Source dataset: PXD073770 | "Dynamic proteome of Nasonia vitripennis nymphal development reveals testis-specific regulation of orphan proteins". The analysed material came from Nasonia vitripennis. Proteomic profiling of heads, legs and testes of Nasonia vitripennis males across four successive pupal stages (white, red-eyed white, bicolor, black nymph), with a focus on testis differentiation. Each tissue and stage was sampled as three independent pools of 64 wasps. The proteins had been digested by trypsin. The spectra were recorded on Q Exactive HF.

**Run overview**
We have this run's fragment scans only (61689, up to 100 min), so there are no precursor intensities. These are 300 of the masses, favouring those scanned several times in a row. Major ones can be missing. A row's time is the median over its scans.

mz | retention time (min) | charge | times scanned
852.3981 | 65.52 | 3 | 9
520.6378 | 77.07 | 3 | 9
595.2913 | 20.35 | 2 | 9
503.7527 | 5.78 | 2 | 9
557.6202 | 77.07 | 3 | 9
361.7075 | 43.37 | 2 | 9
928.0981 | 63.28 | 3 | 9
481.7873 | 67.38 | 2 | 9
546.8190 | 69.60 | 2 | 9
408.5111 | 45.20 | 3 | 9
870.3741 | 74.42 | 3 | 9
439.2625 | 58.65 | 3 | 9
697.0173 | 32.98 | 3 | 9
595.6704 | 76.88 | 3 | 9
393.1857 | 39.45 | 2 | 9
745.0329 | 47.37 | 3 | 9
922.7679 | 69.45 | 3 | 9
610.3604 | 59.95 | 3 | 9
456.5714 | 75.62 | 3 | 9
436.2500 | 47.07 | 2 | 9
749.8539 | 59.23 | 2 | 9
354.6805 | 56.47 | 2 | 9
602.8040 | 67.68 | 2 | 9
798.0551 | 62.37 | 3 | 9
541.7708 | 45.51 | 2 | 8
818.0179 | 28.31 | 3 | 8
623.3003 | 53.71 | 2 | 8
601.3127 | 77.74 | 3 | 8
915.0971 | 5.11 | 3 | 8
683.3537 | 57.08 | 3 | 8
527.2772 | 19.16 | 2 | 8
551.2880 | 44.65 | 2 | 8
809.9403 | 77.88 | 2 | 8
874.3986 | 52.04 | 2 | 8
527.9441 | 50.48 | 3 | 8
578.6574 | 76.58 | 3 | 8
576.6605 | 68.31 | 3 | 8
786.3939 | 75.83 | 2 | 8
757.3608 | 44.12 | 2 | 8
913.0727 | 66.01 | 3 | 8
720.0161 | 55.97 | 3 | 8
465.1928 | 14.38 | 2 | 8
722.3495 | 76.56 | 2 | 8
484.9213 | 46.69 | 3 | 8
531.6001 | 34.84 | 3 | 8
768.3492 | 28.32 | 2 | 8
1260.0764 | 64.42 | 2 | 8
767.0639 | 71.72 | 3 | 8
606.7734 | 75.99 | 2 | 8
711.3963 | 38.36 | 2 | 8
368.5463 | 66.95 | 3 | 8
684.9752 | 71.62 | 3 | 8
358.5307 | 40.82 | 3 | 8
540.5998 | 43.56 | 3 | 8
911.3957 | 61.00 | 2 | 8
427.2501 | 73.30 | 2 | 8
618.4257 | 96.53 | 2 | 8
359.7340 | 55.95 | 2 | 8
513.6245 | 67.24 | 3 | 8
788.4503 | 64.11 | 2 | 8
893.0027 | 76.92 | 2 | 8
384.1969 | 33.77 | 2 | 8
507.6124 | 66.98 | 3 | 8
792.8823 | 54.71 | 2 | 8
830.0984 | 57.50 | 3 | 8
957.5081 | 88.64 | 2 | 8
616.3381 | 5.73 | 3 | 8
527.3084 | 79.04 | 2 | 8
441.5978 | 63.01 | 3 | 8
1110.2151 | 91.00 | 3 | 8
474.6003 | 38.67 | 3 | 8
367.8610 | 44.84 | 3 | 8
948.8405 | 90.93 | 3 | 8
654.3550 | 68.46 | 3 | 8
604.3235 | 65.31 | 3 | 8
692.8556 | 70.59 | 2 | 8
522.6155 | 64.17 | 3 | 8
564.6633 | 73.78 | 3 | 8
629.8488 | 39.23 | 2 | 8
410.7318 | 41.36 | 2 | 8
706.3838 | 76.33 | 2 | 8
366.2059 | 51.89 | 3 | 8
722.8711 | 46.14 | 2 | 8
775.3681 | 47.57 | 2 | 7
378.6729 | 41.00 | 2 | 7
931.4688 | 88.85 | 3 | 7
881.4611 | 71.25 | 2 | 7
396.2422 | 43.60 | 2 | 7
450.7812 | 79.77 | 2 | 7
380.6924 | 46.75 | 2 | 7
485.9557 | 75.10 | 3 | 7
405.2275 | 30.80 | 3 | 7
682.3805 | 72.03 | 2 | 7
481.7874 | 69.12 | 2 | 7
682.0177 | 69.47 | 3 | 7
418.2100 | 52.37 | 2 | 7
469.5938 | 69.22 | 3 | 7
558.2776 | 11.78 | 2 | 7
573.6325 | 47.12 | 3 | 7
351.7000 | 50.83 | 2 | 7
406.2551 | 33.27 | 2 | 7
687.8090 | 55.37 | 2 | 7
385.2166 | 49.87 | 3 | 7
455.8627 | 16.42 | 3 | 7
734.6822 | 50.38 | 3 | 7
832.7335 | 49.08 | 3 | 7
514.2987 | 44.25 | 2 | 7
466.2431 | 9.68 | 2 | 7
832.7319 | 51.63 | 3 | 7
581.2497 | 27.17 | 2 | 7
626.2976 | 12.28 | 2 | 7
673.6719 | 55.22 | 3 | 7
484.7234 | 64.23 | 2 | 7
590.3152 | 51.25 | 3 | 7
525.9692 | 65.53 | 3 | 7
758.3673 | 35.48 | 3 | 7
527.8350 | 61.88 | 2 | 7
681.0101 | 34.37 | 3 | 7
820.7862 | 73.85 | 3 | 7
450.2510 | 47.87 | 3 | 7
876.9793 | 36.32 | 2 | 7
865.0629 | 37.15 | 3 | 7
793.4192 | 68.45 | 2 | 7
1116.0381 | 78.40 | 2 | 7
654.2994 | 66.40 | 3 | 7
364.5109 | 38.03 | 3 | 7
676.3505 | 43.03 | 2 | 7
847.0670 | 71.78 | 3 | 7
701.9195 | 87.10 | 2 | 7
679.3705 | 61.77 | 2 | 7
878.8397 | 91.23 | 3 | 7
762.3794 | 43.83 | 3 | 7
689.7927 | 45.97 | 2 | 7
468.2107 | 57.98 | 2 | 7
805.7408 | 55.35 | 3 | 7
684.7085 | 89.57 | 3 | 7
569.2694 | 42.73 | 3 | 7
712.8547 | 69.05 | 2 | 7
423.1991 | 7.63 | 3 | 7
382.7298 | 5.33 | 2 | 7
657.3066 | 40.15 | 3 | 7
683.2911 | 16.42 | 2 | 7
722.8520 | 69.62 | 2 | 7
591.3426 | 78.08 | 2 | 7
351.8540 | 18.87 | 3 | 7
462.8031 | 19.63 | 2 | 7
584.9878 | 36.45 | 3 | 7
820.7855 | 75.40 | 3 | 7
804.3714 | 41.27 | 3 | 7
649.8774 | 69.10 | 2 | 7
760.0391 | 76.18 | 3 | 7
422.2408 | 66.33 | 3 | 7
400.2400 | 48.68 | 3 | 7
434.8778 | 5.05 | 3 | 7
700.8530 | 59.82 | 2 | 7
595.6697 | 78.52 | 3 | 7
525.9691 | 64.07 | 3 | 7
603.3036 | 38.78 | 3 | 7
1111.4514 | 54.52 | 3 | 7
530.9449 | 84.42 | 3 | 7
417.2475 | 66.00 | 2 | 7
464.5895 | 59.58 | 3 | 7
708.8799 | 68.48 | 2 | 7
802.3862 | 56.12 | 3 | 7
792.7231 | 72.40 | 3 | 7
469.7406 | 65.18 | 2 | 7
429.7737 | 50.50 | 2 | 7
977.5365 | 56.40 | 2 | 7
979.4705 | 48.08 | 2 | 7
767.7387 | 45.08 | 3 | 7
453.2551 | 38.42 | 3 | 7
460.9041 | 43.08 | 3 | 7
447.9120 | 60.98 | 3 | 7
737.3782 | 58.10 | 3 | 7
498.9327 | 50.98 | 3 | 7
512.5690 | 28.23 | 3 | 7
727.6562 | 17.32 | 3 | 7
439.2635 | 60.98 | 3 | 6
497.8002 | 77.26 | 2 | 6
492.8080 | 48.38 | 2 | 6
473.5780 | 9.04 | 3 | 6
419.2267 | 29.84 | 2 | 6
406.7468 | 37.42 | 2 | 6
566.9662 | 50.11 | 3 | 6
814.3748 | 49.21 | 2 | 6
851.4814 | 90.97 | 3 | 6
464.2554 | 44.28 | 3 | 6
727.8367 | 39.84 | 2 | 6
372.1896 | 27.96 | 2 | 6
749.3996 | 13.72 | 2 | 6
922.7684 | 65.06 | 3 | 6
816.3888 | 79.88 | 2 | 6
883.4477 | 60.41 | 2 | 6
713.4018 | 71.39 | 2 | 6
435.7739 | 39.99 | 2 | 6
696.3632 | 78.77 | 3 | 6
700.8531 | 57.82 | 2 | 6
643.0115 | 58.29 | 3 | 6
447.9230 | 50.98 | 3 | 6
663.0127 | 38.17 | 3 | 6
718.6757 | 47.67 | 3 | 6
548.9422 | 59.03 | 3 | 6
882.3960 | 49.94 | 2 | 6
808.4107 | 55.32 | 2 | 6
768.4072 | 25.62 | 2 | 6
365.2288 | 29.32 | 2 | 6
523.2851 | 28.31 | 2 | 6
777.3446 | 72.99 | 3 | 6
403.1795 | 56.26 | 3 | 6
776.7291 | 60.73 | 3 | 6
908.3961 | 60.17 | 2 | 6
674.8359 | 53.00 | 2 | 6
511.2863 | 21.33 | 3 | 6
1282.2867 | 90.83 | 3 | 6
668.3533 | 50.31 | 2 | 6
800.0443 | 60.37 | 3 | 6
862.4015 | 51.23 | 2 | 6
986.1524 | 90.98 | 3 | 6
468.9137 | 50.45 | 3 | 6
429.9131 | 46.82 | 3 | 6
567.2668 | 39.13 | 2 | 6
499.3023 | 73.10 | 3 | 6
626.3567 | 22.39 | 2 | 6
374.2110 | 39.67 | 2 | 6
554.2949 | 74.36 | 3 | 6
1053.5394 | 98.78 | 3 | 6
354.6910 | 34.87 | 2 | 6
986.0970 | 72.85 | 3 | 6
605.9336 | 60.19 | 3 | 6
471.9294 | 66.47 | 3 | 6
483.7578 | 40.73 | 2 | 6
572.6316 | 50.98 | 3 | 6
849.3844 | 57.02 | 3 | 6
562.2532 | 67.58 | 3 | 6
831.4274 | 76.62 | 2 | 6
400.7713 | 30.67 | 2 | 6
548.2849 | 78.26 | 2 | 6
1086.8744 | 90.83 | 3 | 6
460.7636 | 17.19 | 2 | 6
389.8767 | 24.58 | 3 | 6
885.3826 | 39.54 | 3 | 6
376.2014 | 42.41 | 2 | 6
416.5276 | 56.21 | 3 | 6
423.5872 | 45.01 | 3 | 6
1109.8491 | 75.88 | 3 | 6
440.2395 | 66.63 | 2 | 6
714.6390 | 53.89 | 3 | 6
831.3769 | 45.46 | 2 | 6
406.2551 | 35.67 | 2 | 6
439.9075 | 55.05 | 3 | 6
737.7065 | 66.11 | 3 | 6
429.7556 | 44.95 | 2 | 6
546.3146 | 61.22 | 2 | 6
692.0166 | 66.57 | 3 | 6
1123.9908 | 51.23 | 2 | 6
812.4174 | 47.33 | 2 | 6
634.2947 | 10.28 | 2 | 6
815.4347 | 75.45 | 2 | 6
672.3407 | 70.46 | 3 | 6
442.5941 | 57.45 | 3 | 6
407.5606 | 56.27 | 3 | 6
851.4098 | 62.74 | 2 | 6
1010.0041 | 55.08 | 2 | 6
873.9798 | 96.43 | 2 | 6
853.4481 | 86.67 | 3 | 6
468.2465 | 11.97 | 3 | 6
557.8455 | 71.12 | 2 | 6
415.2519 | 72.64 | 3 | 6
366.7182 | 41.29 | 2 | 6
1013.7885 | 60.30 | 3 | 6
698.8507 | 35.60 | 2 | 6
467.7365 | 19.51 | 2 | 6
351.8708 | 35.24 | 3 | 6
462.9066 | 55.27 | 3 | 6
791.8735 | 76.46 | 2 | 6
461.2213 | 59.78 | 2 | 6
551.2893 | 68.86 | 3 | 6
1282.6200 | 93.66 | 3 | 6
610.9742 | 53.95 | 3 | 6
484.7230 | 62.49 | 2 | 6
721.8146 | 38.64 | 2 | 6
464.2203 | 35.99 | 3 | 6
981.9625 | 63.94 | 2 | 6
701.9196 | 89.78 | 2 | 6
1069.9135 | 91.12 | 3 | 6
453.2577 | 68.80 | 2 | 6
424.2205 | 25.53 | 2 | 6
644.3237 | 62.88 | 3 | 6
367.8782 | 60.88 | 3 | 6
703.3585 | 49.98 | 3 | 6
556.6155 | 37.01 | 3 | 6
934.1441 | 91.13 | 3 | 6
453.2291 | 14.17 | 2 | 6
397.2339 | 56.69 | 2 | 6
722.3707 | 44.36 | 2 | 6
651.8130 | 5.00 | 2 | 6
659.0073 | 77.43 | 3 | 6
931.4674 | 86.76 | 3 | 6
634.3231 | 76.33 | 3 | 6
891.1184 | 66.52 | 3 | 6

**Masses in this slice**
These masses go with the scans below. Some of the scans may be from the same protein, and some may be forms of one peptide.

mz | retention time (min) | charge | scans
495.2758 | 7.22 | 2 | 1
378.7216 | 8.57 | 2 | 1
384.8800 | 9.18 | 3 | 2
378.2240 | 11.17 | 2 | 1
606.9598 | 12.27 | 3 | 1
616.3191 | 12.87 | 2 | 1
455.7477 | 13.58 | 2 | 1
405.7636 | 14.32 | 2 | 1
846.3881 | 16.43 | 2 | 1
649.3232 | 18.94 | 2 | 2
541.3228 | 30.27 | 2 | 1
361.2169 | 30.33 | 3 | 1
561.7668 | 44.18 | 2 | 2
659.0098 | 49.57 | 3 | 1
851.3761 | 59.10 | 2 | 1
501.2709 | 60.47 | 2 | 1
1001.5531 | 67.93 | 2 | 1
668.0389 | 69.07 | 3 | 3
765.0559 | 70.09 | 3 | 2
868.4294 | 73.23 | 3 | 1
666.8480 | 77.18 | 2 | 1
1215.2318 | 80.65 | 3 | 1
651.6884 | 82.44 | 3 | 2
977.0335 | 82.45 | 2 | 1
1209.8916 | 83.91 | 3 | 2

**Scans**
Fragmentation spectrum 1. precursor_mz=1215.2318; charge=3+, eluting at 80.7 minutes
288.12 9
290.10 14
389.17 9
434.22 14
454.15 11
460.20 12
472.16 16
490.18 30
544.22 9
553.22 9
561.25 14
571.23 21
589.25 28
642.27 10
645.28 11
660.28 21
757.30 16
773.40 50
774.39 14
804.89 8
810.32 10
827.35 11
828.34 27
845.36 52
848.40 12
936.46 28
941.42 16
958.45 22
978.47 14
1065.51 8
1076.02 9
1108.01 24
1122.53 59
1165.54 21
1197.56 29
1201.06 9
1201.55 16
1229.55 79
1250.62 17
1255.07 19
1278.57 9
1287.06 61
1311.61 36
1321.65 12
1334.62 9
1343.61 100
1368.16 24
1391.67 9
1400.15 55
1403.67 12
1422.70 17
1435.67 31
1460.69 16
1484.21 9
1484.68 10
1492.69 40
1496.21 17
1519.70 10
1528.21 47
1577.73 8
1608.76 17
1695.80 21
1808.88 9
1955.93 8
Fragment matches: 288.12 is b3, 290.10 is SSD internal, 389.17 is SSDV internal, 434.22 is y3, 490.18 is b5, 561.25 is a6, 571.23 is b6-H2O, 589.25 is b6, 642.27 is b7-H2O, 660.28 is b7, 757.30 is b8-NH3, 773.40 is y6, 804.89 is y14++, 827.35 is b9-H2O, 828.34 is b9-NH3, 845.36 is b9, 848.40 is y15++, 936.46 is y7, 941.42 is b10-NH3, 958.45 is b10, 978.47 is y17++, 1065.51 is y8, 1076.02 is y19-CH4SO++, 1108.01 is y19++, 1122.53 is y9, 1165.54 is y20++, 1201.06 is y21++, 1201.55 is y21++ 13C, 1229.55 is y22++, 1250.62 is y10, 1255.07 is y23-CH4SO++, 1278.57 is y23-NH3++, 1287.06 is y23++, 1311.61 is y24-CH4SO++, 1321.65 is y11, 1334.62 is y24-H2O++, 1343.61 is y24++, 1368.16 is y25-CH4SO++, 1400.15 is y25++, 1403.67 is y26-CH4SO++, 1422.70 is y12, 1435.67 is y26++, 1460.69 is y27-CH4SO++, 1484.68 is b29++, 1492.69 is y27++, 1496.21 is y28-CH4SO++, 1519.70 is y28-NH3++, 1528.21 is y28++, 1577.73 is y29++, 1608.76 is y14, 1695.80 is y15, 1808.88 is y16, 1955.93 is y17
Assignment: AESSDVANAILDGADC[Carbamidomethyl]VM[Oxidation]LSGETAKGEYPLEC[Carbamidomethyl]VR
Chance of being right: 90%
Protein: Pyruvate kinase (A0A7M7G204)

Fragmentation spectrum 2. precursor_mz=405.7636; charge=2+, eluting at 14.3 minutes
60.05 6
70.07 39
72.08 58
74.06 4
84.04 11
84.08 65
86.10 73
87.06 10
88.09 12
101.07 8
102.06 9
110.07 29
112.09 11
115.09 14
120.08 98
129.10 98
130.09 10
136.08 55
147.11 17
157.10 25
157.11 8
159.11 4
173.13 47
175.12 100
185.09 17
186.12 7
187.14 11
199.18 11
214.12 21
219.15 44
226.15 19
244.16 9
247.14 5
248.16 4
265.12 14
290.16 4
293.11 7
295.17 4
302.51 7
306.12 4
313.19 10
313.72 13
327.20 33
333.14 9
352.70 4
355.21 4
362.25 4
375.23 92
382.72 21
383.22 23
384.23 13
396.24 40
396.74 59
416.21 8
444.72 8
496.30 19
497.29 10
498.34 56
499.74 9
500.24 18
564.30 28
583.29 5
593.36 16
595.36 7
Fragment matches: 60.05 is a1, 70.07 is immonium P, 84.08 is immonium K-NH3, 86.10 is immonium L/I, 112.09 is immonium R-NH3, 157.10 is a2, 157.11 is y1-H2O, 175.12 is y1, 185.09 is b2, 295.17 is b3-H2O, 313.19 is b3, 313.72 is y5++, 362.25 is y6++, 498.34 is y4
Assignment: SPKPIIR
Chance of being right: 85%
Runners-up: another sequence or form (confidence 15%)
Protein: RRM domain-containing protein (A0A7M7G434)

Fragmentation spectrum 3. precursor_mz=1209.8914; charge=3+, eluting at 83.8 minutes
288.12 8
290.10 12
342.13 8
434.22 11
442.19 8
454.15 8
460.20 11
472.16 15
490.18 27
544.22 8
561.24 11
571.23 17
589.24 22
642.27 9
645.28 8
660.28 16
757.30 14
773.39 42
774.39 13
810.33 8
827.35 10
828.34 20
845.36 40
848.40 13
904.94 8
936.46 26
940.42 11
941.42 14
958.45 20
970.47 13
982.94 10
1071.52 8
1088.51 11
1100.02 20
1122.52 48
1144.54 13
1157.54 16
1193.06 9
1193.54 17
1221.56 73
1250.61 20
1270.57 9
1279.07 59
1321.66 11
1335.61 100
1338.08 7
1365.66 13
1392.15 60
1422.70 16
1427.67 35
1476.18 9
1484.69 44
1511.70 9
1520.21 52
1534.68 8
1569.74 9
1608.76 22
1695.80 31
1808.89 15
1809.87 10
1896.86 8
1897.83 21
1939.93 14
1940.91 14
Relative to scan 1, this peptide measures about 16.02 Da lighter. Recurring here: that scan's y9, y10, y11, y12, y14, y15, y15++ and y16. Moved by the same mass, divided by the ion's charge: that scan's y17 to 1939.93, y17++ to 970.47, y19++ to 1100.02, y20++ to 1157.54, y22++ to 1221.56.
Fragment matches: 288.12 is b3, 290.10 is SSD internal, 434.22 is y3, 490.18 is b5, 571.23 is b6-H2O, 589.24 is b6, 642.27 is b7-H2O, 660.28 is b7, 757.30 is b8-NH3, 773.39 is y6, 827.35 is b9-H2O, 828.34 is b9-NH3, 845.36 is b9, 848.40 is y15++, 904.94 is y16++, 936.46 is y7, 940.42 is b10-H2O, 941.42 is b10-NH3, 958.45 is b10, 970.47 is y17++, 1071.52 is b11, 1100.02 is y19++, 1122.52 is y9, 1157.54 is y20++, 1221.56 is y22++, 1250.61 is y10, 1270.57 is y23-NH3++, 1279.07 is y23++, 1321.66 is y11, 1335.61 is y24++, 1338.08 is b27-NH3++, 1392.15 is y25++, 1422.70 is y12, 1427.67 is y26++, 1476.18 is y27-NH3++, 1484.69 is y27++, 1511.70 is y28-NH3++, 1520.21 is y28++, 1569.74 is y29++, 1608.76 is y14, 1695.80 is y15, 1808.89 is y16, 1939.93 is y17
Assignment: AESSDVANAILDGADC[Carbamidomethyl]VMLSGETAKGEYPLEC[Carbamidomethyl]VR
Chance of being right: 99%
Protein: Pyruvate kinase (A0A7M7G204)

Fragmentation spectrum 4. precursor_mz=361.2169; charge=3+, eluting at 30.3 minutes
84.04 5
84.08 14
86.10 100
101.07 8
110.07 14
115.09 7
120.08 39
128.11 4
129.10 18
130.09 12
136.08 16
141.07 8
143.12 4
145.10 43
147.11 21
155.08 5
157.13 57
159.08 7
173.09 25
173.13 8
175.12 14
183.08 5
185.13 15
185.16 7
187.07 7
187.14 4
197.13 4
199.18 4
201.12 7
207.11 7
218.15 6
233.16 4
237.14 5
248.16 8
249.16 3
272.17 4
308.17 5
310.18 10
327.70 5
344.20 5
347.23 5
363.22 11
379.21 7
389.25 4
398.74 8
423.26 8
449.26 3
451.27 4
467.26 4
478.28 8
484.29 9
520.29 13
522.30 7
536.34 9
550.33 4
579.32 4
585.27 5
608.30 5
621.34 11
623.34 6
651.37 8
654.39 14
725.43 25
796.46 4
Fragment matches: 84.08 is immonium K-NH3, 86.10 is immonium L/I, 110.07 is immonium H, 129.10 is y1-H2O, 130.09 is y1-NH3, 145.10 is TA-CO internal, 147.11 is y1, 155.08 is TA-H2O internal, 157.13 is a2, 173.09 is TA internal, 173.13 is VT-CO internal, 185.13 is b2, 201.12 is VT internal, 237.14 is HV internal, 248.16 is y2, 308.17 is GLH internal, 327.70 is y6++, 347.23 is y3, 363.22 is y7++, 379.21 is AGLH internal, 398.74 is y8++, 449.26 is y9++, 451.27 is LHVT internal, 467.26 is b6-H2O, 484.29 is y4, 654.39 is y6, 725.43 is y7, 796.46 is y8
Assignment: ALTAAGLHVTK
Chance of being right: 99%
Protein: RRM domain-containing protein (A0A7M7G434)

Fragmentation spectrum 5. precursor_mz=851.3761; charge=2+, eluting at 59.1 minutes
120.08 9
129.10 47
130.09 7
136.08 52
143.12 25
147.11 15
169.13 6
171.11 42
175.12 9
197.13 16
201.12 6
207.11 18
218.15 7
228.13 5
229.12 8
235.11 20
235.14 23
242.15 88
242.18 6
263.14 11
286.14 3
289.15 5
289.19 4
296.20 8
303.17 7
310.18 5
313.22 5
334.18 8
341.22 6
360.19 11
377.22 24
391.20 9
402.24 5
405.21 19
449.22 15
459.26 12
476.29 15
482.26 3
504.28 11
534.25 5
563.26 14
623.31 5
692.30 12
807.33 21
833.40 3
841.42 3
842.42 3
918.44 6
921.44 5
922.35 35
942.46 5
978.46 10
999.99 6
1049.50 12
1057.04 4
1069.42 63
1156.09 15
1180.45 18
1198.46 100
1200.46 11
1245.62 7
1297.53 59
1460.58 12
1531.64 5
Fragment matches: 120.08 is immonium F, 129.10 is y1-H2O, 130.09 is y1-NH3, 136.08 is immonium Y, 143.12 is a2, 147.11 is y1, 171.11 is b2, 201.12 is y2-NH3, 207.11 is AY-CO internal, 218.15 is y2, 229.12 is VE internal, 235.11 is AY internal, 235.14 is YV-CO internal, 242.15 is b3, 263.14 is YV internal, 289.19 is y3, 334.18 is AYV internal, 377.22 is a4, 405.21 is b4, 449.22 is y4, 476.29 is a5, 504.28 is b5, 563.26 is y5, 692.30 is y6, 807.33 is y7, 922.35 is y8, 1069.42 is y9, 1180.45 is y10-H2O, 1198.46 is y10, 1297.53 is y11, 1460.58 is y12, 1531.64 is y13
Assignment: GLAYVEFDDENC[Carbamidomethyl]AAK
Chance of being right: 99%
Protein: RRM domain-containing protein (A0A7M7G434)

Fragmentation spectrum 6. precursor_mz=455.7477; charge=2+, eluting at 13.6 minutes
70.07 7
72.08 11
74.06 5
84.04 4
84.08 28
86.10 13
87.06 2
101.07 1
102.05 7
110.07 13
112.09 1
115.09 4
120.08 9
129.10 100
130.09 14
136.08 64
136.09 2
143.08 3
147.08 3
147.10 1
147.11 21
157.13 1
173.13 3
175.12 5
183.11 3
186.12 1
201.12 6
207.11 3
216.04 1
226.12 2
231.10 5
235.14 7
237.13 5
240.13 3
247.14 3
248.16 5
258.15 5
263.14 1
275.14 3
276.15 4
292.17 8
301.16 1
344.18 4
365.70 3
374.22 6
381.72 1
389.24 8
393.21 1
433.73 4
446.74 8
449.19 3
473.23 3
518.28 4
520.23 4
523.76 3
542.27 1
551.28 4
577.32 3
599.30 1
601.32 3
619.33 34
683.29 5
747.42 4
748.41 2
Fragment matches: 74.06 is immonium T, 84.04 is immonium E-H2O, 84.08 is immonium K-NH3, 86.10 is immonium L/I, 102.05 is immonium E, 129.10 is y1-H2O, 130.09 is y1-NH3, 136.08 is immonium Y, 147.11 is y1, 231.10 is TE internal, 258.15 is y2-H2O, 275.14 is b2-NH3, 276.15 is y2, 292.17 is b2, 344.18 is TEL internal, 365.70 is y6-NH3++, 374.22 is y6++, 389.24 is y3, 393.21 is b3, 446.74 is prec-H2O++, 473.23 is TELE internal, 518.28 is y4, 601.32 is y5-H2O, 619.33 is y5, 747.42 is y6
Assignment: YKTELEK
Chance of being right: 99%
Protein: RRM domain-containing protein (A0A7M7G434)

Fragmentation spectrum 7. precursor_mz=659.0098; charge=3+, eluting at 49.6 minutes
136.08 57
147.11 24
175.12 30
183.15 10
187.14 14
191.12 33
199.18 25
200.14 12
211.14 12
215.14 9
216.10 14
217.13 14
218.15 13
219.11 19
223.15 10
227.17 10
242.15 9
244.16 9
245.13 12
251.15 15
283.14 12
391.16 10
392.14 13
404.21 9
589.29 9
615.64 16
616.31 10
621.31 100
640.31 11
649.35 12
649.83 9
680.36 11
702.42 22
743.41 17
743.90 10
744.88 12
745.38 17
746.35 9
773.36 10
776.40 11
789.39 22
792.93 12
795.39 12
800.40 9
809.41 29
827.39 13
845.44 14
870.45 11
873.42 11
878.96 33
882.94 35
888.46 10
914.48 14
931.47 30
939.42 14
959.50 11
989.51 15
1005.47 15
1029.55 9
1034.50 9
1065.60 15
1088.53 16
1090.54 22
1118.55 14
Fragment matches: 175.12 is y1, 183.15 is a2, 211.14 is b2, 621.31 is y15+++, 649.83 is b11-NH3++, 680.36 is y11++, 744.88 is y12++, 789.39 is y6, 800.40 is y13-H2O++, 809.41 is y13++, 882.94 is y14++, 931.47 is y15++, 989.51 is y8, 1118.55 is y9
Assignment: IPFEEKIESIENKNER
Chance of being right: 99%
Protein: RRM domain-containing protein (A0A7M7G434)

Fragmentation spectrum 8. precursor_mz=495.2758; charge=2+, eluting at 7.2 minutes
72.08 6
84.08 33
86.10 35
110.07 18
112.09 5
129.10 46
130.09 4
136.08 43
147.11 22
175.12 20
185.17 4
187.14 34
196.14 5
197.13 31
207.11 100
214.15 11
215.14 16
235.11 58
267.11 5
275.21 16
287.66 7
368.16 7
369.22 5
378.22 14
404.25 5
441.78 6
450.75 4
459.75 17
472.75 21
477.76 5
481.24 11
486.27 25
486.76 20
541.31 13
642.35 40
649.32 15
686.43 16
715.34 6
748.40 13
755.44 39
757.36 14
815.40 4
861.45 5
Fragment matches: 84.08 is immonium K-NH3, 86.10 is immonium L/I, 110.07 is immonium H, 129.10 is y1-H2O, 130.09 is y1-NH3, 136.08 is immonium Y, 147.11 is y1, 187.14 is LT-CO internal, 197.13 is LT-H2O internal, 207.11 is a2, 215.14 is LT internal, 235.11 is b2, 267.11 is HE internal, 275.21 is y2, 368.16 is THE internal, 369.22 is y6-H2O++, 378.22 is y6++, 404.25 is y3, 450.75 is y7-H2O++, 459.75 is y7++, 481.24 is LTHE internal, 486.27 is prec-H2O++, 486.76 is prec-NH3++, 541.31 is y4, 642.35 is y5, 715.34 is b6, 755.44 is y6
Assignment: AYLTHEKK
Chance of being right: 99%
Protein: RRM domain-containing protein (A0A7M7G434)

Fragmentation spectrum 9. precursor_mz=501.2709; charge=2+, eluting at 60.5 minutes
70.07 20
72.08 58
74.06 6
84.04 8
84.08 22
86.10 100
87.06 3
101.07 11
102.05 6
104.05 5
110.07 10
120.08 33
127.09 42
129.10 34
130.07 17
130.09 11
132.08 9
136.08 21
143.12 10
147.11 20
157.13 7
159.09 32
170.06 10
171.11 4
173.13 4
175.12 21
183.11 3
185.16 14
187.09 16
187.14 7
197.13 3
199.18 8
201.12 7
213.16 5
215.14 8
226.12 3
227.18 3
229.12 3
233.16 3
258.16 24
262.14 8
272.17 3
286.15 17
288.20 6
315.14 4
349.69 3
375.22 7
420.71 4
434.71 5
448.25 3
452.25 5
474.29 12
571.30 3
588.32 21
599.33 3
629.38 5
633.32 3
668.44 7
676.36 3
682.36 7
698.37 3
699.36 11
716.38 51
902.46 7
Fragment matches: 72.08 is immonium V, 84.04 is immonium Q-NH3, 86.10 is immonium L/I, 87.06 is immonium N, 101.07 is immonium Q, 159.09 is immonium W, 175.12 is y1, 258.16 is a2, 286.15 is b2, 288.20 is y2, 315.14 is WQ internal, 571.30 is y4-NH3, 588.32 is y4, 699.36 is y5-NH3, 716.38 is y5, 902.46 is y6
Assignment: VWQNWIR
Chance of being right: 99%
Protein: RRM domain-containing protein (A0A7M7G434)

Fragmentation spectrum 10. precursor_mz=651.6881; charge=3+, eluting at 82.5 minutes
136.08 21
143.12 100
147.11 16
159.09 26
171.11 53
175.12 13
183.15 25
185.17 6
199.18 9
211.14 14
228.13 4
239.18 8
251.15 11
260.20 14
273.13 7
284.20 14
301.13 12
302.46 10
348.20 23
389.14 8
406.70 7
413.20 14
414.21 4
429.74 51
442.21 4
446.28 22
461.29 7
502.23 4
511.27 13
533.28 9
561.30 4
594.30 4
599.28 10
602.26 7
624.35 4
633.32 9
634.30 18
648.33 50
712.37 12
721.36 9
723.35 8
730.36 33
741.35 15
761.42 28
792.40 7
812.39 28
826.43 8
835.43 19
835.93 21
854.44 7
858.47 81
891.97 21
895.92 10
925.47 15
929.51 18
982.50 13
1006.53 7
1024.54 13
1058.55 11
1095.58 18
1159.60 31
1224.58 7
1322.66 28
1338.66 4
Fragment matches: 136.08 is immonium Y, 143.12 is a2, 147.11 is y1, 159.09 is immonium W, 171.11 is b2, 183.15 is LP-CO internal, 211.14 is LP internal, 251.15 is LH internal, 260.20 is y2, 273.13 is HY-CO internal, 284.20 is b3, 301.13 is HY internal, 348.20 is PLH internal, 389.14 is SDW internal, 413.20 is PLSD internal, 414.21 is LHY internal, 429.74 is y7++, 446.28 is y3, 461.29 is LPLH internal, 502.23 is LSDW internal, 511.27 is PLHY internal, 561.30 is y4, 599.28 is PLSDW internal, 648.33 is y5, 712.37 is PLSDWL internal, 721.36 is y12-H2O++, 730.36 is y12++, 741.35 is PLHYTE internal, 761.42 is y6, 826.43 is y14-H2O++, 835.43 is y14++, 858.47 is y7, 891.97 is y15++, 929.51 is y8, 1006.53 is b9-H2O, 1024.54 is b9, 1058.55 is y9, 1095.58 is b10, 1159.60 is y10, 1322.66 is y11
Assignment: GILPLHYTEAPLSDWLK
Chance of being right: 99%
Protein: Pyruvate kinase (A0A7M7G204)

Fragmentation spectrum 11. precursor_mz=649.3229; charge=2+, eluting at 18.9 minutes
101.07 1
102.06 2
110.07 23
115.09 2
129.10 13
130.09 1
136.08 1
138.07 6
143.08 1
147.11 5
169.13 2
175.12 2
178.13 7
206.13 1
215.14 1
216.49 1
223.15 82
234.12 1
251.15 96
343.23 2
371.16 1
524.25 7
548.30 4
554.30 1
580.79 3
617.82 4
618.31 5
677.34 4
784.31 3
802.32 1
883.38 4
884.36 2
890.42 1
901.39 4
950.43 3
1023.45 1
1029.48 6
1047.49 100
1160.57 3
Fragment matches: 102.06 is immonium E, 110.07 is immonium H, 129.10 is y1-H2O, 130.09 is y1-NH3, 147.11 is y1, 223.15 is a2, 251.15 is b2, 371.16 is PGTD internal, 524.25 is y10++, 548.30 is y5, 580.79 is y11++, 677.34 is y6, 950.43 is y9, 1029.48 is y10-H2O, 1047.49 is y10, 1160.57 is y11
Assignment: HLPGTDESNTVK
Chance of being right: 99%
Protein: RRM domain-containing protein (A0A7M7G434)

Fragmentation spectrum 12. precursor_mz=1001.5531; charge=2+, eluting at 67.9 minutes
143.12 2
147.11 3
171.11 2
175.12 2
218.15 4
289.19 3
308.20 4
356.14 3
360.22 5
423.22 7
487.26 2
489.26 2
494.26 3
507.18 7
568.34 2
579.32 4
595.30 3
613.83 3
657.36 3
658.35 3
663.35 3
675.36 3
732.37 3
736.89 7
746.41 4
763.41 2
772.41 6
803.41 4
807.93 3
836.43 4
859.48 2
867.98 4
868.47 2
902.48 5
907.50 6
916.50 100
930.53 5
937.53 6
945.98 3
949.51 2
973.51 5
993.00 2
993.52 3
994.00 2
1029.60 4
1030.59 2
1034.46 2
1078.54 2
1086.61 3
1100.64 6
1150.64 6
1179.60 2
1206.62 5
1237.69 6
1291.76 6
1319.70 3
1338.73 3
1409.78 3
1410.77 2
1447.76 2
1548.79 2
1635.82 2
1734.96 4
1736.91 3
Fragment matches: 143.12 is a2, 147.11 is y1, 171.11 is b2, 218.15 is y2, 289.19 is y3, 308.20 is PPI internal, 360.22 is y4, 423.22 is PPID internal, 487.26 is b10++, 489.26 is y5, 494.26 is PPIDA internal, 657.36 is y7-H2O, 658.35 is y7-NH3, 675.36 is y7, 746.41 is y8, 859.48 is y9, 867.98 is y18++, 902.48 is b9, 907.50 is y19-H2O++, 916.50 is y19++, 930.53 is y10, 973.51 is b10, 1029.60 is y11, 1100.64 is y12, 1237.69 is y13, 1338.73 is y14, 1409.78 is y15, 1734.96 is y18
Assignment: AVPPIDATHAVAIASVEAAAK
Chance of being right: 99%
Protein: Pyruvate kinase (A0A7M7G204)

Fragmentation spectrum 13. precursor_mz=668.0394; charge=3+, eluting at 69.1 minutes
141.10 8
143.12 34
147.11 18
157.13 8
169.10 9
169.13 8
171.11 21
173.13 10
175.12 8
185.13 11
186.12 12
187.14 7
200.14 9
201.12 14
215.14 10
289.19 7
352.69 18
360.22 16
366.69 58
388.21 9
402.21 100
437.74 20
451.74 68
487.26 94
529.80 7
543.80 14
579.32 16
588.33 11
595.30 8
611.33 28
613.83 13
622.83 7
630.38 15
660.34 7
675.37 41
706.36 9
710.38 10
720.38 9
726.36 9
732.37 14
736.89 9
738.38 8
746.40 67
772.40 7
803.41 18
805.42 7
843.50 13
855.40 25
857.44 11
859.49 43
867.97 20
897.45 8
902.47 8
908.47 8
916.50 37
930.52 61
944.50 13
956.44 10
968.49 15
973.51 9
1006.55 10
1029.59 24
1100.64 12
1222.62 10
Same neutral mass as scan 12, at another charge. Shared peaks include that scan's y7, y8, y9, y10, y11, y12, y18++ and y19++.
Fragment matches: 143.12 is a2, 147.11 is y1, 157.13 is AI-CO internal, 171.11 is b2, 185.13 is AI internal, 200.14 is y2-H2O, 201.12 is y2-NH3, 289.19 is y3, 360.22 is y4, 451.74 is b9++, 487.26 is b10++, 588.33 is y6, 595.30 is PPIDAT internal, 611.33 is y19+++, 675.37 is y7, 746.40 is y8, 859.49 is y9, 867.97 is y18++, 902.47 is b9, 916.50 is y19++, 930.52 is y10, 973.51 is b10, 1029.59 is y11, 1100.64 is y12
Assignment: AVPPIDATHAVAIASVEAAAK
Chance of being right: 99%
Protein: Pyruvate kinase (A0A7M7G204)

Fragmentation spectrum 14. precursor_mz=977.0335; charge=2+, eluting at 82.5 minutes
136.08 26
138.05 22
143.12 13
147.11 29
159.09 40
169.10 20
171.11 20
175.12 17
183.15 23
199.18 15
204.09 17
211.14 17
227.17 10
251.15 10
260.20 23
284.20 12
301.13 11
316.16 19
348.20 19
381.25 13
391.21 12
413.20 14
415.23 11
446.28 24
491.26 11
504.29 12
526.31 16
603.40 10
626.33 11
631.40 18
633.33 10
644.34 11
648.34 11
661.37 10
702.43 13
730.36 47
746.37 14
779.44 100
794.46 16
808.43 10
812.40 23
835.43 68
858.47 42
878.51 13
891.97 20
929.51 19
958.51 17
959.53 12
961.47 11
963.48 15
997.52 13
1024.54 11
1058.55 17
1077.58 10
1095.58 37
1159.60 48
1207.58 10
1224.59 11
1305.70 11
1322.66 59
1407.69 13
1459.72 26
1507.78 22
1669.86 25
Same neutral mass as scan 10, in a different charge state and at about the same time. Recurring here: that scan's y7, y8, y9, y10, y11, y12++, y14++ and y15++.
Fragment matches: 136.08 is immonium Y, 143.12 is a2, 147.11 is y1, 159.09 is immonium W, 169.10 is AP internal, 171.11 is b2, 183.15 is LP-CO internal, 199.18 is IL-CO internal, 211.14 is LP internal, 227.17 is IL internal, 251.15 is LH internal, 260.20 is y2, 284.20 is b3, 301.13 is HY internal, 348.20 is PLH internal, 381.25 is b4, 413.20 is PLSD internal, 446.28 is y3, 603.40 is a6, 631.40 is b6, 648.34 is y5, 730.36 is y12++, 794.46 is b7, 835.43 is y14++, 858.47 is y7, 891.97 is y15++, 929.51 is y8, 1024.54 is b9, 1058.55 is y9, 1077.58 is b10-H2O, 1095.58 is b10, 1159.60 is y10, 1322.66 is y11, 1459.72 is y12, 1507.78 is b14, 1669.86 is y14
Assignment: GILPLHYTEAPLSDWLK
Chance of being right: 90%
Protein: Pyruvate kinase (A0A7M7G204)

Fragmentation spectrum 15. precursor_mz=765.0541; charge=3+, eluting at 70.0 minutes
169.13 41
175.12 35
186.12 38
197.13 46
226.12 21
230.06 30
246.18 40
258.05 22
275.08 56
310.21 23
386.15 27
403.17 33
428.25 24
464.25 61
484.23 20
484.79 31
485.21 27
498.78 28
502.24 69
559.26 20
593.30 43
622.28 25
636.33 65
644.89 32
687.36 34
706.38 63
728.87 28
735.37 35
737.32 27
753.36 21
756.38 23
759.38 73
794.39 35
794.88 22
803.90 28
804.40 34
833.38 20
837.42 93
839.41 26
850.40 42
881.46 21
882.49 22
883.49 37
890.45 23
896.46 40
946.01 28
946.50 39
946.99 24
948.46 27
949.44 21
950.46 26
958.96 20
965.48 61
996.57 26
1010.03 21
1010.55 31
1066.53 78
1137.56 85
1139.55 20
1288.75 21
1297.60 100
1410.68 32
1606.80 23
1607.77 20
Fragment matches: 169.13 is PV-CO internal, 186.12 is GK internal, 197.13 is PV internal, 246.18 is y2, 258.05 is b2-NH3, 275.08 is b2, 310.21 is PVI internal, 386.15 is b3-NH3, 403.17 is b3, 464.25 is y4, 484.23 is b4-H2O, 485.21 is b4-NH3, 498.78 is b9++, 502.24 is b4, 559.26 is b5, 593.30 is y5, 687.36 is b6, 706.38 is y6, 728.87 is b13++, 759.38 is prec-NH3+++, 794.39 is b14++, 794.88 is y14-H2O++, 803.90 is y14++, 804.40 is y14++ 13C, 837.42 is y7, 883.49 is b8, 896.46 is y16++, 946.01 is y17++, 948.46 is y8-NH3, 950.46 is b17-NH3++, 958.96 is b17++, 965.48 is y8, 996.57 is b9, 1010.03 is y18++, 1066.53 is y9, 1137.56 is y10, 1297.60 is y11, 1410.68 is y12, 1606.80 is y14
Assignment: C[Carbamidomethyl]NKVGKPVIC[Carbamidomethyl]ATQMLESMVK
Chance of being right: 99%
Protein: Pyruvate kinase (A0A7M7G204)

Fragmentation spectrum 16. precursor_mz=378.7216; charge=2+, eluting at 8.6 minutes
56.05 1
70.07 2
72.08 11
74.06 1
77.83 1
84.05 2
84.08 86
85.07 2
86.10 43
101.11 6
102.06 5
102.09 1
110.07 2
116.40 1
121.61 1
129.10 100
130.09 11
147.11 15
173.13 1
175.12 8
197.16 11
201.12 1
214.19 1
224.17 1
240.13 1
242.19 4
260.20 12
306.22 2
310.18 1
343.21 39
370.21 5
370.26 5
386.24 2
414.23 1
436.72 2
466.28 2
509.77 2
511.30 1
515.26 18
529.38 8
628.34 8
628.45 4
Fragment matches: 70.07 is immonium P, 84.08 is immonium K-NH3, 86.10 is immonium L/I, 101.11 is a1, 175.12 is y1, 214.19 is a2, 224.17 is b2-H2O, 242.19 is b2, 343.21 is y3, 370.21 is prec-NH3++, 414.23 is b4, 515.26 is y5, 628.34 is y6
Assignment: KIGDPAR
Chance of being right: 99%
Protein: RRM domain-containing protein (A0A7M7G434)

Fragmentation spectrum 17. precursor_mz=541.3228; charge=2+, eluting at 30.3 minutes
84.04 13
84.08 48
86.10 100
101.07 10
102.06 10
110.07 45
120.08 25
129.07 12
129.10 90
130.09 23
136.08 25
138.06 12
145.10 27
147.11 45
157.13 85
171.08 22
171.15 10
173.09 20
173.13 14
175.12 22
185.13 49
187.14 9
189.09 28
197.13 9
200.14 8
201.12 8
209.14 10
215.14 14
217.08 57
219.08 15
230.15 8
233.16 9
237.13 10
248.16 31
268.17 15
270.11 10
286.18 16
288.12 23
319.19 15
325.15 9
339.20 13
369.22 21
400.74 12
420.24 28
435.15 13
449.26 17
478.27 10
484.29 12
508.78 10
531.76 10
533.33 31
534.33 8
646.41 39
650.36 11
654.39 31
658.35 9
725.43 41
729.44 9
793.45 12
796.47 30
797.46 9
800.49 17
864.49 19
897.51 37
Same neutral mass as scan 4, in a different charge state and at about the same time. Shared peaks include scan 4's b2, y1, y2, y4, y6, y7, y8 and y9++.
Fragment matches: 84.08 is immonium K-NH3, 86.10 is immonium L/I, 101.07 is AG-CO internal, 110.07 is immonium H, 129.07 is AG internal, 129.10 is y1-H2O, 130.09 is y1-NH3, 145.10 is TA-CO internal, 147.11 is y1, 157.13 is a2, 173.09 is TA internal, 173.13 is VT-CO internal, 185.13 is b2, 187.14 is LT-CO internal, 197.13 is LT-H2O internal, 201.12 is VT internal, 209.14 is HV-CO internal, 215.14 is LT internal, 230.15 is y2-H2O, 237.13 is HV internal, 248.16 is y2, 268.17 is b3-H2O, 286.18 is b3, 339.20 is b4-H2O, 449.26 is y9++, 484.29 is y4, 654.39 is y6, 725.43 is y7, 796.47 is y8, 897.51 is y9
Assignment: ALTAAGLHVTK
Chance of being right: 99%
Protein: RRM domain-containing protein (A0A7M7G434)
Likely co-fragmented peptide: TDAM[Oxidation]IITATK, 2+, precursor 540.79. Ions: 217.08 is b2, 288.12 is b3, 319.19 is y3, 420.24 is y4, 435.15 is b4, 533.33 is y5, 646.41 is y6, 793.45 is y7, 864.49 is y8

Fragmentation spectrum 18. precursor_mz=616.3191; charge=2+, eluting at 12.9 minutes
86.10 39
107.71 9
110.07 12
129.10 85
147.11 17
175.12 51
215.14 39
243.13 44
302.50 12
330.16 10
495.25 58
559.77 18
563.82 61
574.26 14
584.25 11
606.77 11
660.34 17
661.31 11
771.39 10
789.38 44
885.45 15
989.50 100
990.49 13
Relative to scan 7, this peptide measures about 743.38 Da lighter. Recurring here: scan 7's y1, y6 and y8. Shifted by that mass, divided by the ion's charge: that scan's y15++ to 559.77 (y9++ here).
Fragment matches: 86.10 is immonium L/I, 175.12 is y1, 215.14 is a2, 243.13 is b2, 330.16 is b3, 495.25 is y8++, 559.77 is y9++, 660.34 is y5, 789.38 is y6, 885.45 is y7-NH3, 989.50 is y8
Assignment: IESIENKNER
Chance of being right: 99%
Protein: RRM domain-containing protein (A0A7M7G434)

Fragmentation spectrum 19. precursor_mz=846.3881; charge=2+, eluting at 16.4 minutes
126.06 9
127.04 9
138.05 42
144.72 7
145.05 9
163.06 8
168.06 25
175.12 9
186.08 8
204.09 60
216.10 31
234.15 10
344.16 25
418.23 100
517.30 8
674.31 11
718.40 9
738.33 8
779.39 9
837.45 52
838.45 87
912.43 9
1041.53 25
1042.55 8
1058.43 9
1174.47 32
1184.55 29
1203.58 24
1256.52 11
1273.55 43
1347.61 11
Fragment matches: 216.10 is b2, 234.15 is y2, 344.16 is b3, 418.23 is y4, 517.30 is y5, 674.31 is y12++, 738.33 is y13++, 912.43 is y8, 1174.47 is b10, 1184.55 is y11, 1256.52 is b11-NH3, 1273.55 is b11, 1347.61 is y12
Assignment: SQQYSNAHEEVPSSK at M+1
Chance of being right: 99%
Protein: RRM domain-containing protein (A0A7M7G434)

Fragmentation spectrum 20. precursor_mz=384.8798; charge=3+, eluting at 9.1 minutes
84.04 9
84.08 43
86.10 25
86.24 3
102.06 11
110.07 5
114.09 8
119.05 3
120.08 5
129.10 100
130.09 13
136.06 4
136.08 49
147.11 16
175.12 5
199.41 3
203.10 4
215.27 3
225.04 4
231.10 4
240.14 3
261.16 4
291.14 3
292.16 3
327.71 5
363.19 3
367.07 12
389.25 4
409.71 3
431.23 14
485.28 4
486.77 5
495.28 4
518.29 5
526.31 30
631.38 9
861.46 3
Compared with scan 6, this peptide measures about 242.14 Da heavier. Shared peaks include that scan's b2 and y1. Moved by the same mass, divided by the ion's charge: that scan's y2 to 518.29 (y4 here), y3 to 631.38 (y5 here), y5 to 861.46 (y7 here), y6++ to 495.28 (y8++ here).
Fragment matches: 84.04 is immonium E-H2O, 84.08 is immonium K-NH3, 86.10 is immonium L/I, 102.06 is immonium E, 129.10 is y1-H2O, 130.09 is y1-NH3, 136.08 is immonium Y, 147.11 is y1, 261.16 is y2, 292.16 is b2, 389.25 is y3, 431.23 is y7++, 486.77 is y8-NH3++, 495.28 is y8++, 518.29 is y4, 631.38 is y5, 861.46 is y7
Assignment: YKTELEKNK
Chance of being right: 99%
Protein: RRM domain-containing protein (A0A7M7G434)

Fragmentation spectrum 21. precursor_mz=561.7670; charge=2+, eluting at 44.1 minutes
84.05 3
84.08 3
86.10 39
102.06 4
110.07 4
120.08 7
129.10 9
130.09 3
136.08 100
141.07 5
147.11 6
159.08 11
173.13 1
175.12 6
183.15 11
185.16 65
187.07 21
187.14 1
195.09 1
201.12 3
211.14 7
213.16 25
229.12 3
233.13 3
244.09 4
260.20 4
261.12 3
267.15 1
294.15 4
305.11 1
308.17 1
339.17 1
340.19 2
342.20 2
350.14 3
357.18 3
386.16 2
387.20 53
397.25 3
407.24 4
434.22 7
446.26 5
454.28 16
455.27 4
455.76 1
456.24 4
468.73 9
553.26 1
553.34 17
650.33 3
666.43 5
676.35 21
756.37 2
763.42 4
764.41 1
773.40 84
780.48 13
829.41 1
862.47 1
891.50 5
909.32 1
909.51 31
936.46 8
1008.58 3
Relative to scan 3, this peptide measures about 2505.13 Da lighter. The peaks in common include scan 3's y3, y6 and y7.
Fragment matches: 84.05 is immonium E-H2O, 86.10 is immonium L/I, 102.06 is immonium E, 136.08 is immonium Y, 159.08 is a2, 175.12 is y1, 183.15 is PL-CO internal, 187.07 is b2, 211.14 is PL internal, 233.13 is YP-CO internal, 261.12 is YP internal, 340.19 is PLE internal, 350.14 is b3, 387.20 is y6++, 434.22 is y3, 468.73 is y7++, 553.26 is prec-NH3++, 676.35 is y5, 756.37 is y6-NH3, 773.40 is y6, 936.46 is y7
Assignment: GEYPLEC[Carbamidomethyl]VR
Chance of being right: 99%
Protein: Pyruvate kinase (A0A7M7G204)
Likely co-fragmented peptide: LVENIVGHLK, 2+, precursor 561.34. Ions: 147.11 is y1, 213.16 is b2, 260.20 is y2, 342.20 is b3, 397.25 is y3, 454.28 is y4, 456.24 is b4, 553.34 is y5, 666.43 is y6, 780.48 is y7, 909.51 is y8, 1008.58 is y9

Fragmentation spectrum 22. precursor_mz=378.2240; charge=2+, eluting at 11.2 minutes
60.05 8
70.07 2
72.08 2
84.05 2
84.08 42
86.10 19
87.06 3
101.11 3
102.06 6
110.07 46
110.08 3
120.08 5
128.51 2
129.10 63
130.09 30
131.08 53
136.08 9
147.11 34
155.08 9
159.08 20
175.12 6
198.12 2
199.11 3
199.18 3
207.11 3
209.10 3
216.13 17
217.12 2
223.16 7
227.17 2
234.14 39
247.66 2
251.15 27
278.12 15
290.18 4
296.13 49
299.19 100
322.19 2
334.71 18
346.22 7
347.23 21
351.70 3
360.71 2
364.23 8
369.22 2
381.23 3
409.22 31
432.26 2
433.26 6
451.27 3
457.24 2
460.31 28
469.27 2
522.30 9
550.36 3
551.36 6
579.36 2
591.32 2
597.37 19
Fragment matches: 60.05 is a1, 84.08 is immonium K-NH3, 86.10 is immonium L/I, 101.11 is immonium K, 110.07 is immonium H, 129.10 is y1-H2O, 130.09 is y1-NH3, 131.08 is a2, 147.11 is y1, 159.08 is b2, 199.18 is LI-CO internal, 209.10 is AH internal, 216.13 is y2-H2O, 217.12 is y2-NH3, 223.16 is HL-CO internal, 227.17 is LI internal, 234.14 is y2, 251.15 is HL internal, 278.12 is b3-H2O, 290.18 is y5-H2O++, 296.13 is b3, 299.19 is y5++, 322.19 is AHL internal, 334.71 is y6++, 347.23 is y3, 364.23 is HLI internal, 369.22 is prec-H2O++, 381.23 is a4, 409.22 is b4, 451.27 is HLIS internal, 460.31 is y4, 522.30 is b5, 579.36 is y5-H2O, 597.37 is y5
Assignment: SAHLISK
Chance of being right: 99%
Protein: Pyruvate kinase (A0A7M7G204)

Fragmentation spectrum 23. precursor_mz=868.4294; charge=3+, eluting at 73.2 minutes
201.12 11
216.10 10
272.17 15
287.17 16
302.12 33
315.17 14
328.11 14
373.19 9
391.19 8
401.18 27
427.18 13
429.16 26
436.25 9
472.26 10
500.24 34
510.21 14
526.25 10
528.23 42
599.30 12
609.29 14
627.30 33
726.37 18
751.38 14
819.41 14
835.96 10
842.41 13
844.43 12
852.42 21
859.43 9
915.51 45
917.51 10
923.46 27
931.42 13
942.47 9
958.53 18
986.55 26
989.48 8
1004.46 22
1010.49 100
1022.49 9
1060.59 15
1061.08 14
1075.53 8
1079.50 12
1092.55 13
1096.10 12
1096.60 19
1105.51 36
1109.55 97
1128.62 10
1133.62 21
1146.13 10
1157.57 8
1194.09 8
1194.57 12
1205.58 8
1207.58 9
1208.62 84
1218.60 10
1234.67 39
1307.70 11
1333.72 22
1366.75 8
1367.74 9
Fragment matches: 958.53 is y8, 1128.62 is y10, 1194.09 is y21++, 1205.58 is b22-H2O++
Assignment: SKGFC[Carbamidomethyl]YVSLSSEEAVNEALKLDR at M+1
Chance of being right: 55%
Runners-up: another sequence or form (confidence 45%)
Protein: RRM domain-containing protein (A0A7M7G434), if the peptide is right

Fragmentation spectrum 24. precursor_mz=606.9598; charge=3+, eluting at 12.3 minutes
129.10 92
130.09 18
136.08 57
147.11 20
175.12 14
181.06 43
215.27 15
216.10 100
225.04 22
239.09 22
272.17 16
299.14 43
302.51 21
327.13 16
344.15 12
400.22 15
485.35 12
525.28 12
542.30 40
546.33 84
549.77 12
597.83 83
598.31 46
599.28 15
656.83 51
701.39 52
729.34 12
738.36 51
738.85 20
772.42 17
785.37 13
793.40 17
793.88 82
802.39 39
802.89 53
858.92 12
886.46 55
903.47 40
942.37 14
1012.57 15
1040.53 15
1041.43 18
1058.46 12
Fragment matches: 129.10 is y1-H2O, 130.09 is y1-NH3, 136.08 is immonium Y, 147.11 is y1, 216.10 is b2, 327.13 is b3-NH3, 344.15 is b3, 400.22 is PSSK internal, 546.33 is y5, 656.83 is y12++, 729.34 is y13-H2O++, 738.36 is y13++, 793.40 is y14-H2O++, 793.88 is y14-NH3++, 802.39 is y14++, 802.89 is y14++ 13C, 886.46 is y8-NH3, 903.47 is y8, 1040.53 is y9
Assignment: SQQYSNAHEEVPSSKK
Chance of being right: 90%
Protein: RRM domain-containing protein (A0A7M7G434)

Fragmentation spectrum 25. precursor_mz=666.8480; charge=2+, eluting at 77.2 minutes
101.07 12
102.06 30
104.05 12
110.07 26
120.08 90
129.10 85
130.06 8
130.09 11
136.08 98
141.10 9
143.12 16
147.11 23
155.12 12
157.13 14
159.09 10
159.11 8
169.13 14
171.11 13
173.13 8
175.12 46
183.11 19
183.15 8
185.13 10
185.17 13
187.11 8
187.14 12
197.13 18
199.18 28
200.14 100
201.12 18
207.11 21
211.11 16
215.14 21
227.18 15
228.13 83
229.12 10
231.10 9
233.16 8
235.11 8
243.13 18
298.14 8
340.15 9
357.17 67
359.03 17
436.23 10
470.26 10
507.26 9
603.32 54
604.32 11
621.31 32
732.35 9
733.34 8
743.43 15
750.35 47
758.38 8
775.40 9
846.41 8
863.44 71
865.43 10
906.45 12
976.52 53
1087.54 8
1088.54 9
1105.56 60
Fragment matches: 102.06 is immonium E, 120.08 is immonium F, 175.12 is y1, 199.18 is IL-CO internal, 200.14 is a2, 211.11 is b2-NH3, 215.14 is LE-CO internal, 227.18 is IL internal, 228.13 is b2, 243.13 is LE internal, 340.15 is b3-NH3, 357.17 is b3, 436.23 is y3, 470.26 is b4, 507.26 is y4, 621.31 is y5, 732.35 is y6-H2O, 750.35 is y6, 846.41 is y7-NH3, 863.44 is y7, 976.52 is y8, 1087.54 is y9-H2O, 1088.54 is y9-NH3, 1105.56 is y9
Assignment: NLEILENAFNR
Chance of being right: 99%
Protein: RRM domain-containing protein (A0A7M7G434)

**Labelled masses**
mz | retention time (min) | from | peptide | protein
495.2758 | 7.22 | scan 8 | AYLTHEKK | RRM domain-containing protein (A0A7M7G434)
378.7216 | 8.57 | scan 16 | KIGDPAR | RRM domain-containing protein (A0A7M7G434)
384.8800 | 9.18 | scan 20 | YKTELEKNK | RRM domain-containing protein (A0A7M7G434)
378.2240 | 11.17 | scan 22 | SAHLISK | Pyruvate kinase (A0A7M7G204)
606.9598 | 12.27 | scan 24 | SQQYSNAHEEVPSSKK | RRM domain-containing protein (A0A7M7G434)
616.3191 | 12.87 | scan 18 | IESIENKNER | RRM domain-containing protein (A0A7M7G434)
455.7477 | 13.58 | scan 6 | YKTELEK | RRM domain-containing protein (A0A7M7G434)
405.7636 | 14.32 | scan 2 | SPKPIIR | RRM domain-containing protein (A0A7M7G434)
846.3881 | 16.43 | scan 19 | SQQYSNAHEEVPSSK at M+1 | RRM domain-containing protein (A0A7M7G434)
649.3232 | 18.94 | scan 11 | HLPGTDESNTVK | RRM domain-containing protein (A0A7M7G434)
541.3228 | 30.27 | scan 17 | ALTAAGLHVTK | RRM domain-containing protein (A0A7M7G434)
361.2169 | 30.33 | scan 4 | ALTAAGLHVTK | RRM domain-containing protein (A0A7M7G434)
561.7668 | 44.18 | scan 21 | GEYPLEC[Carbamidomethyl]VR | Pyruvate kinase (A0A7M7G204)
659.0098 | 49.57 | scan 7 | IPFEEKIESIENKNER | RRM domain-containing protein (A0A7M7G434)
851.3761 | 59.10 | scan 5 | GLAYVEFDDENC[Carbamidomethyl]AAK | RRM domain-containing protein (A0A7M7G434)
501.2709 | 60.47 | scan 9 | VWQNWIR | RRM domain-containing protein (A0A7M7G434)
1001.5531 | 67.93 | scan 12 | AVPPIDATHAVAIASVEAAAK | Pyruvate kinase (A0A7M7G204)
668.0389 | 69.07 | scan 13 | AVPPIDATHAVAIASVEAAAK | Pyruvate kinase (A0A7M7G204)
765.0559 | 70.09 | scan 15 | C[Carbamidomethyl]NKVGKPVIC[Carbamidomethyl]ATQMLESMVK | Pyruvate kinase (A0A7M7G204)
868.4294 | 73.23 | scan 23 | SKGFC[Carbamidomethyl]YVSLSSEEAVNEALKLDR at M+1 (uncertain) | RRM domain-containing protein (A0A7M7G434), if the peptide is right
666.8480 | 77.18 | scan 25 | NLEILENAFNR | RRM domain-containing protein (A0A7M7G434)
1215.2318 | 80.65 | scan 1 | AESSDVANAILDGADC[Carbamidomethyl]VM[Oxidation]LSGETAKGEYPLEC[Carbamidomethyl]VR | Pyruvate kinase (A0A7M7G204)
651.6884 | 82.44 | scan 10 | GILPLHYTEAPLSDWLK | Pyruvate kinase (A0A7M7G204)
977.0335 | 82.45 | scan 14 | GILPLHYTEAPLSDWLK | Pyruvate kinase (A0A7M7G204)
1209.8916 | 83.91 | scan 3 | AESSDVANAILDGADC[Carbamidomethyl]VMLSGETAKGEYPLEC[Carbamidomethyl]VR | Pyruvate kinase (A0A7M7G204)

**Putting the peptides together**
- Scans 1, 3, 10, 12, 13, 14, 15, 21 and 22: 6 peptides of Pyruvate kinase (A0A7M7G204). These scans cover residues 365-384, 391-424, 450-470, 485-491 and 516-532 of its 579 residues.
- Scans 2, 4, 5, 6, 7, 8, 9, 11, 16, 17, 18, 19, 20, 24 and 25: 14 peptides of RRM domain-containing protein (A0A7M7G434). These scans cover residues 187-197, 285-300, 306-319, 372-378, 432-442, 569-584, 611-617, 765-773, 813-827 and 854-865 of its 924 residues. Scan 23 may belong here too.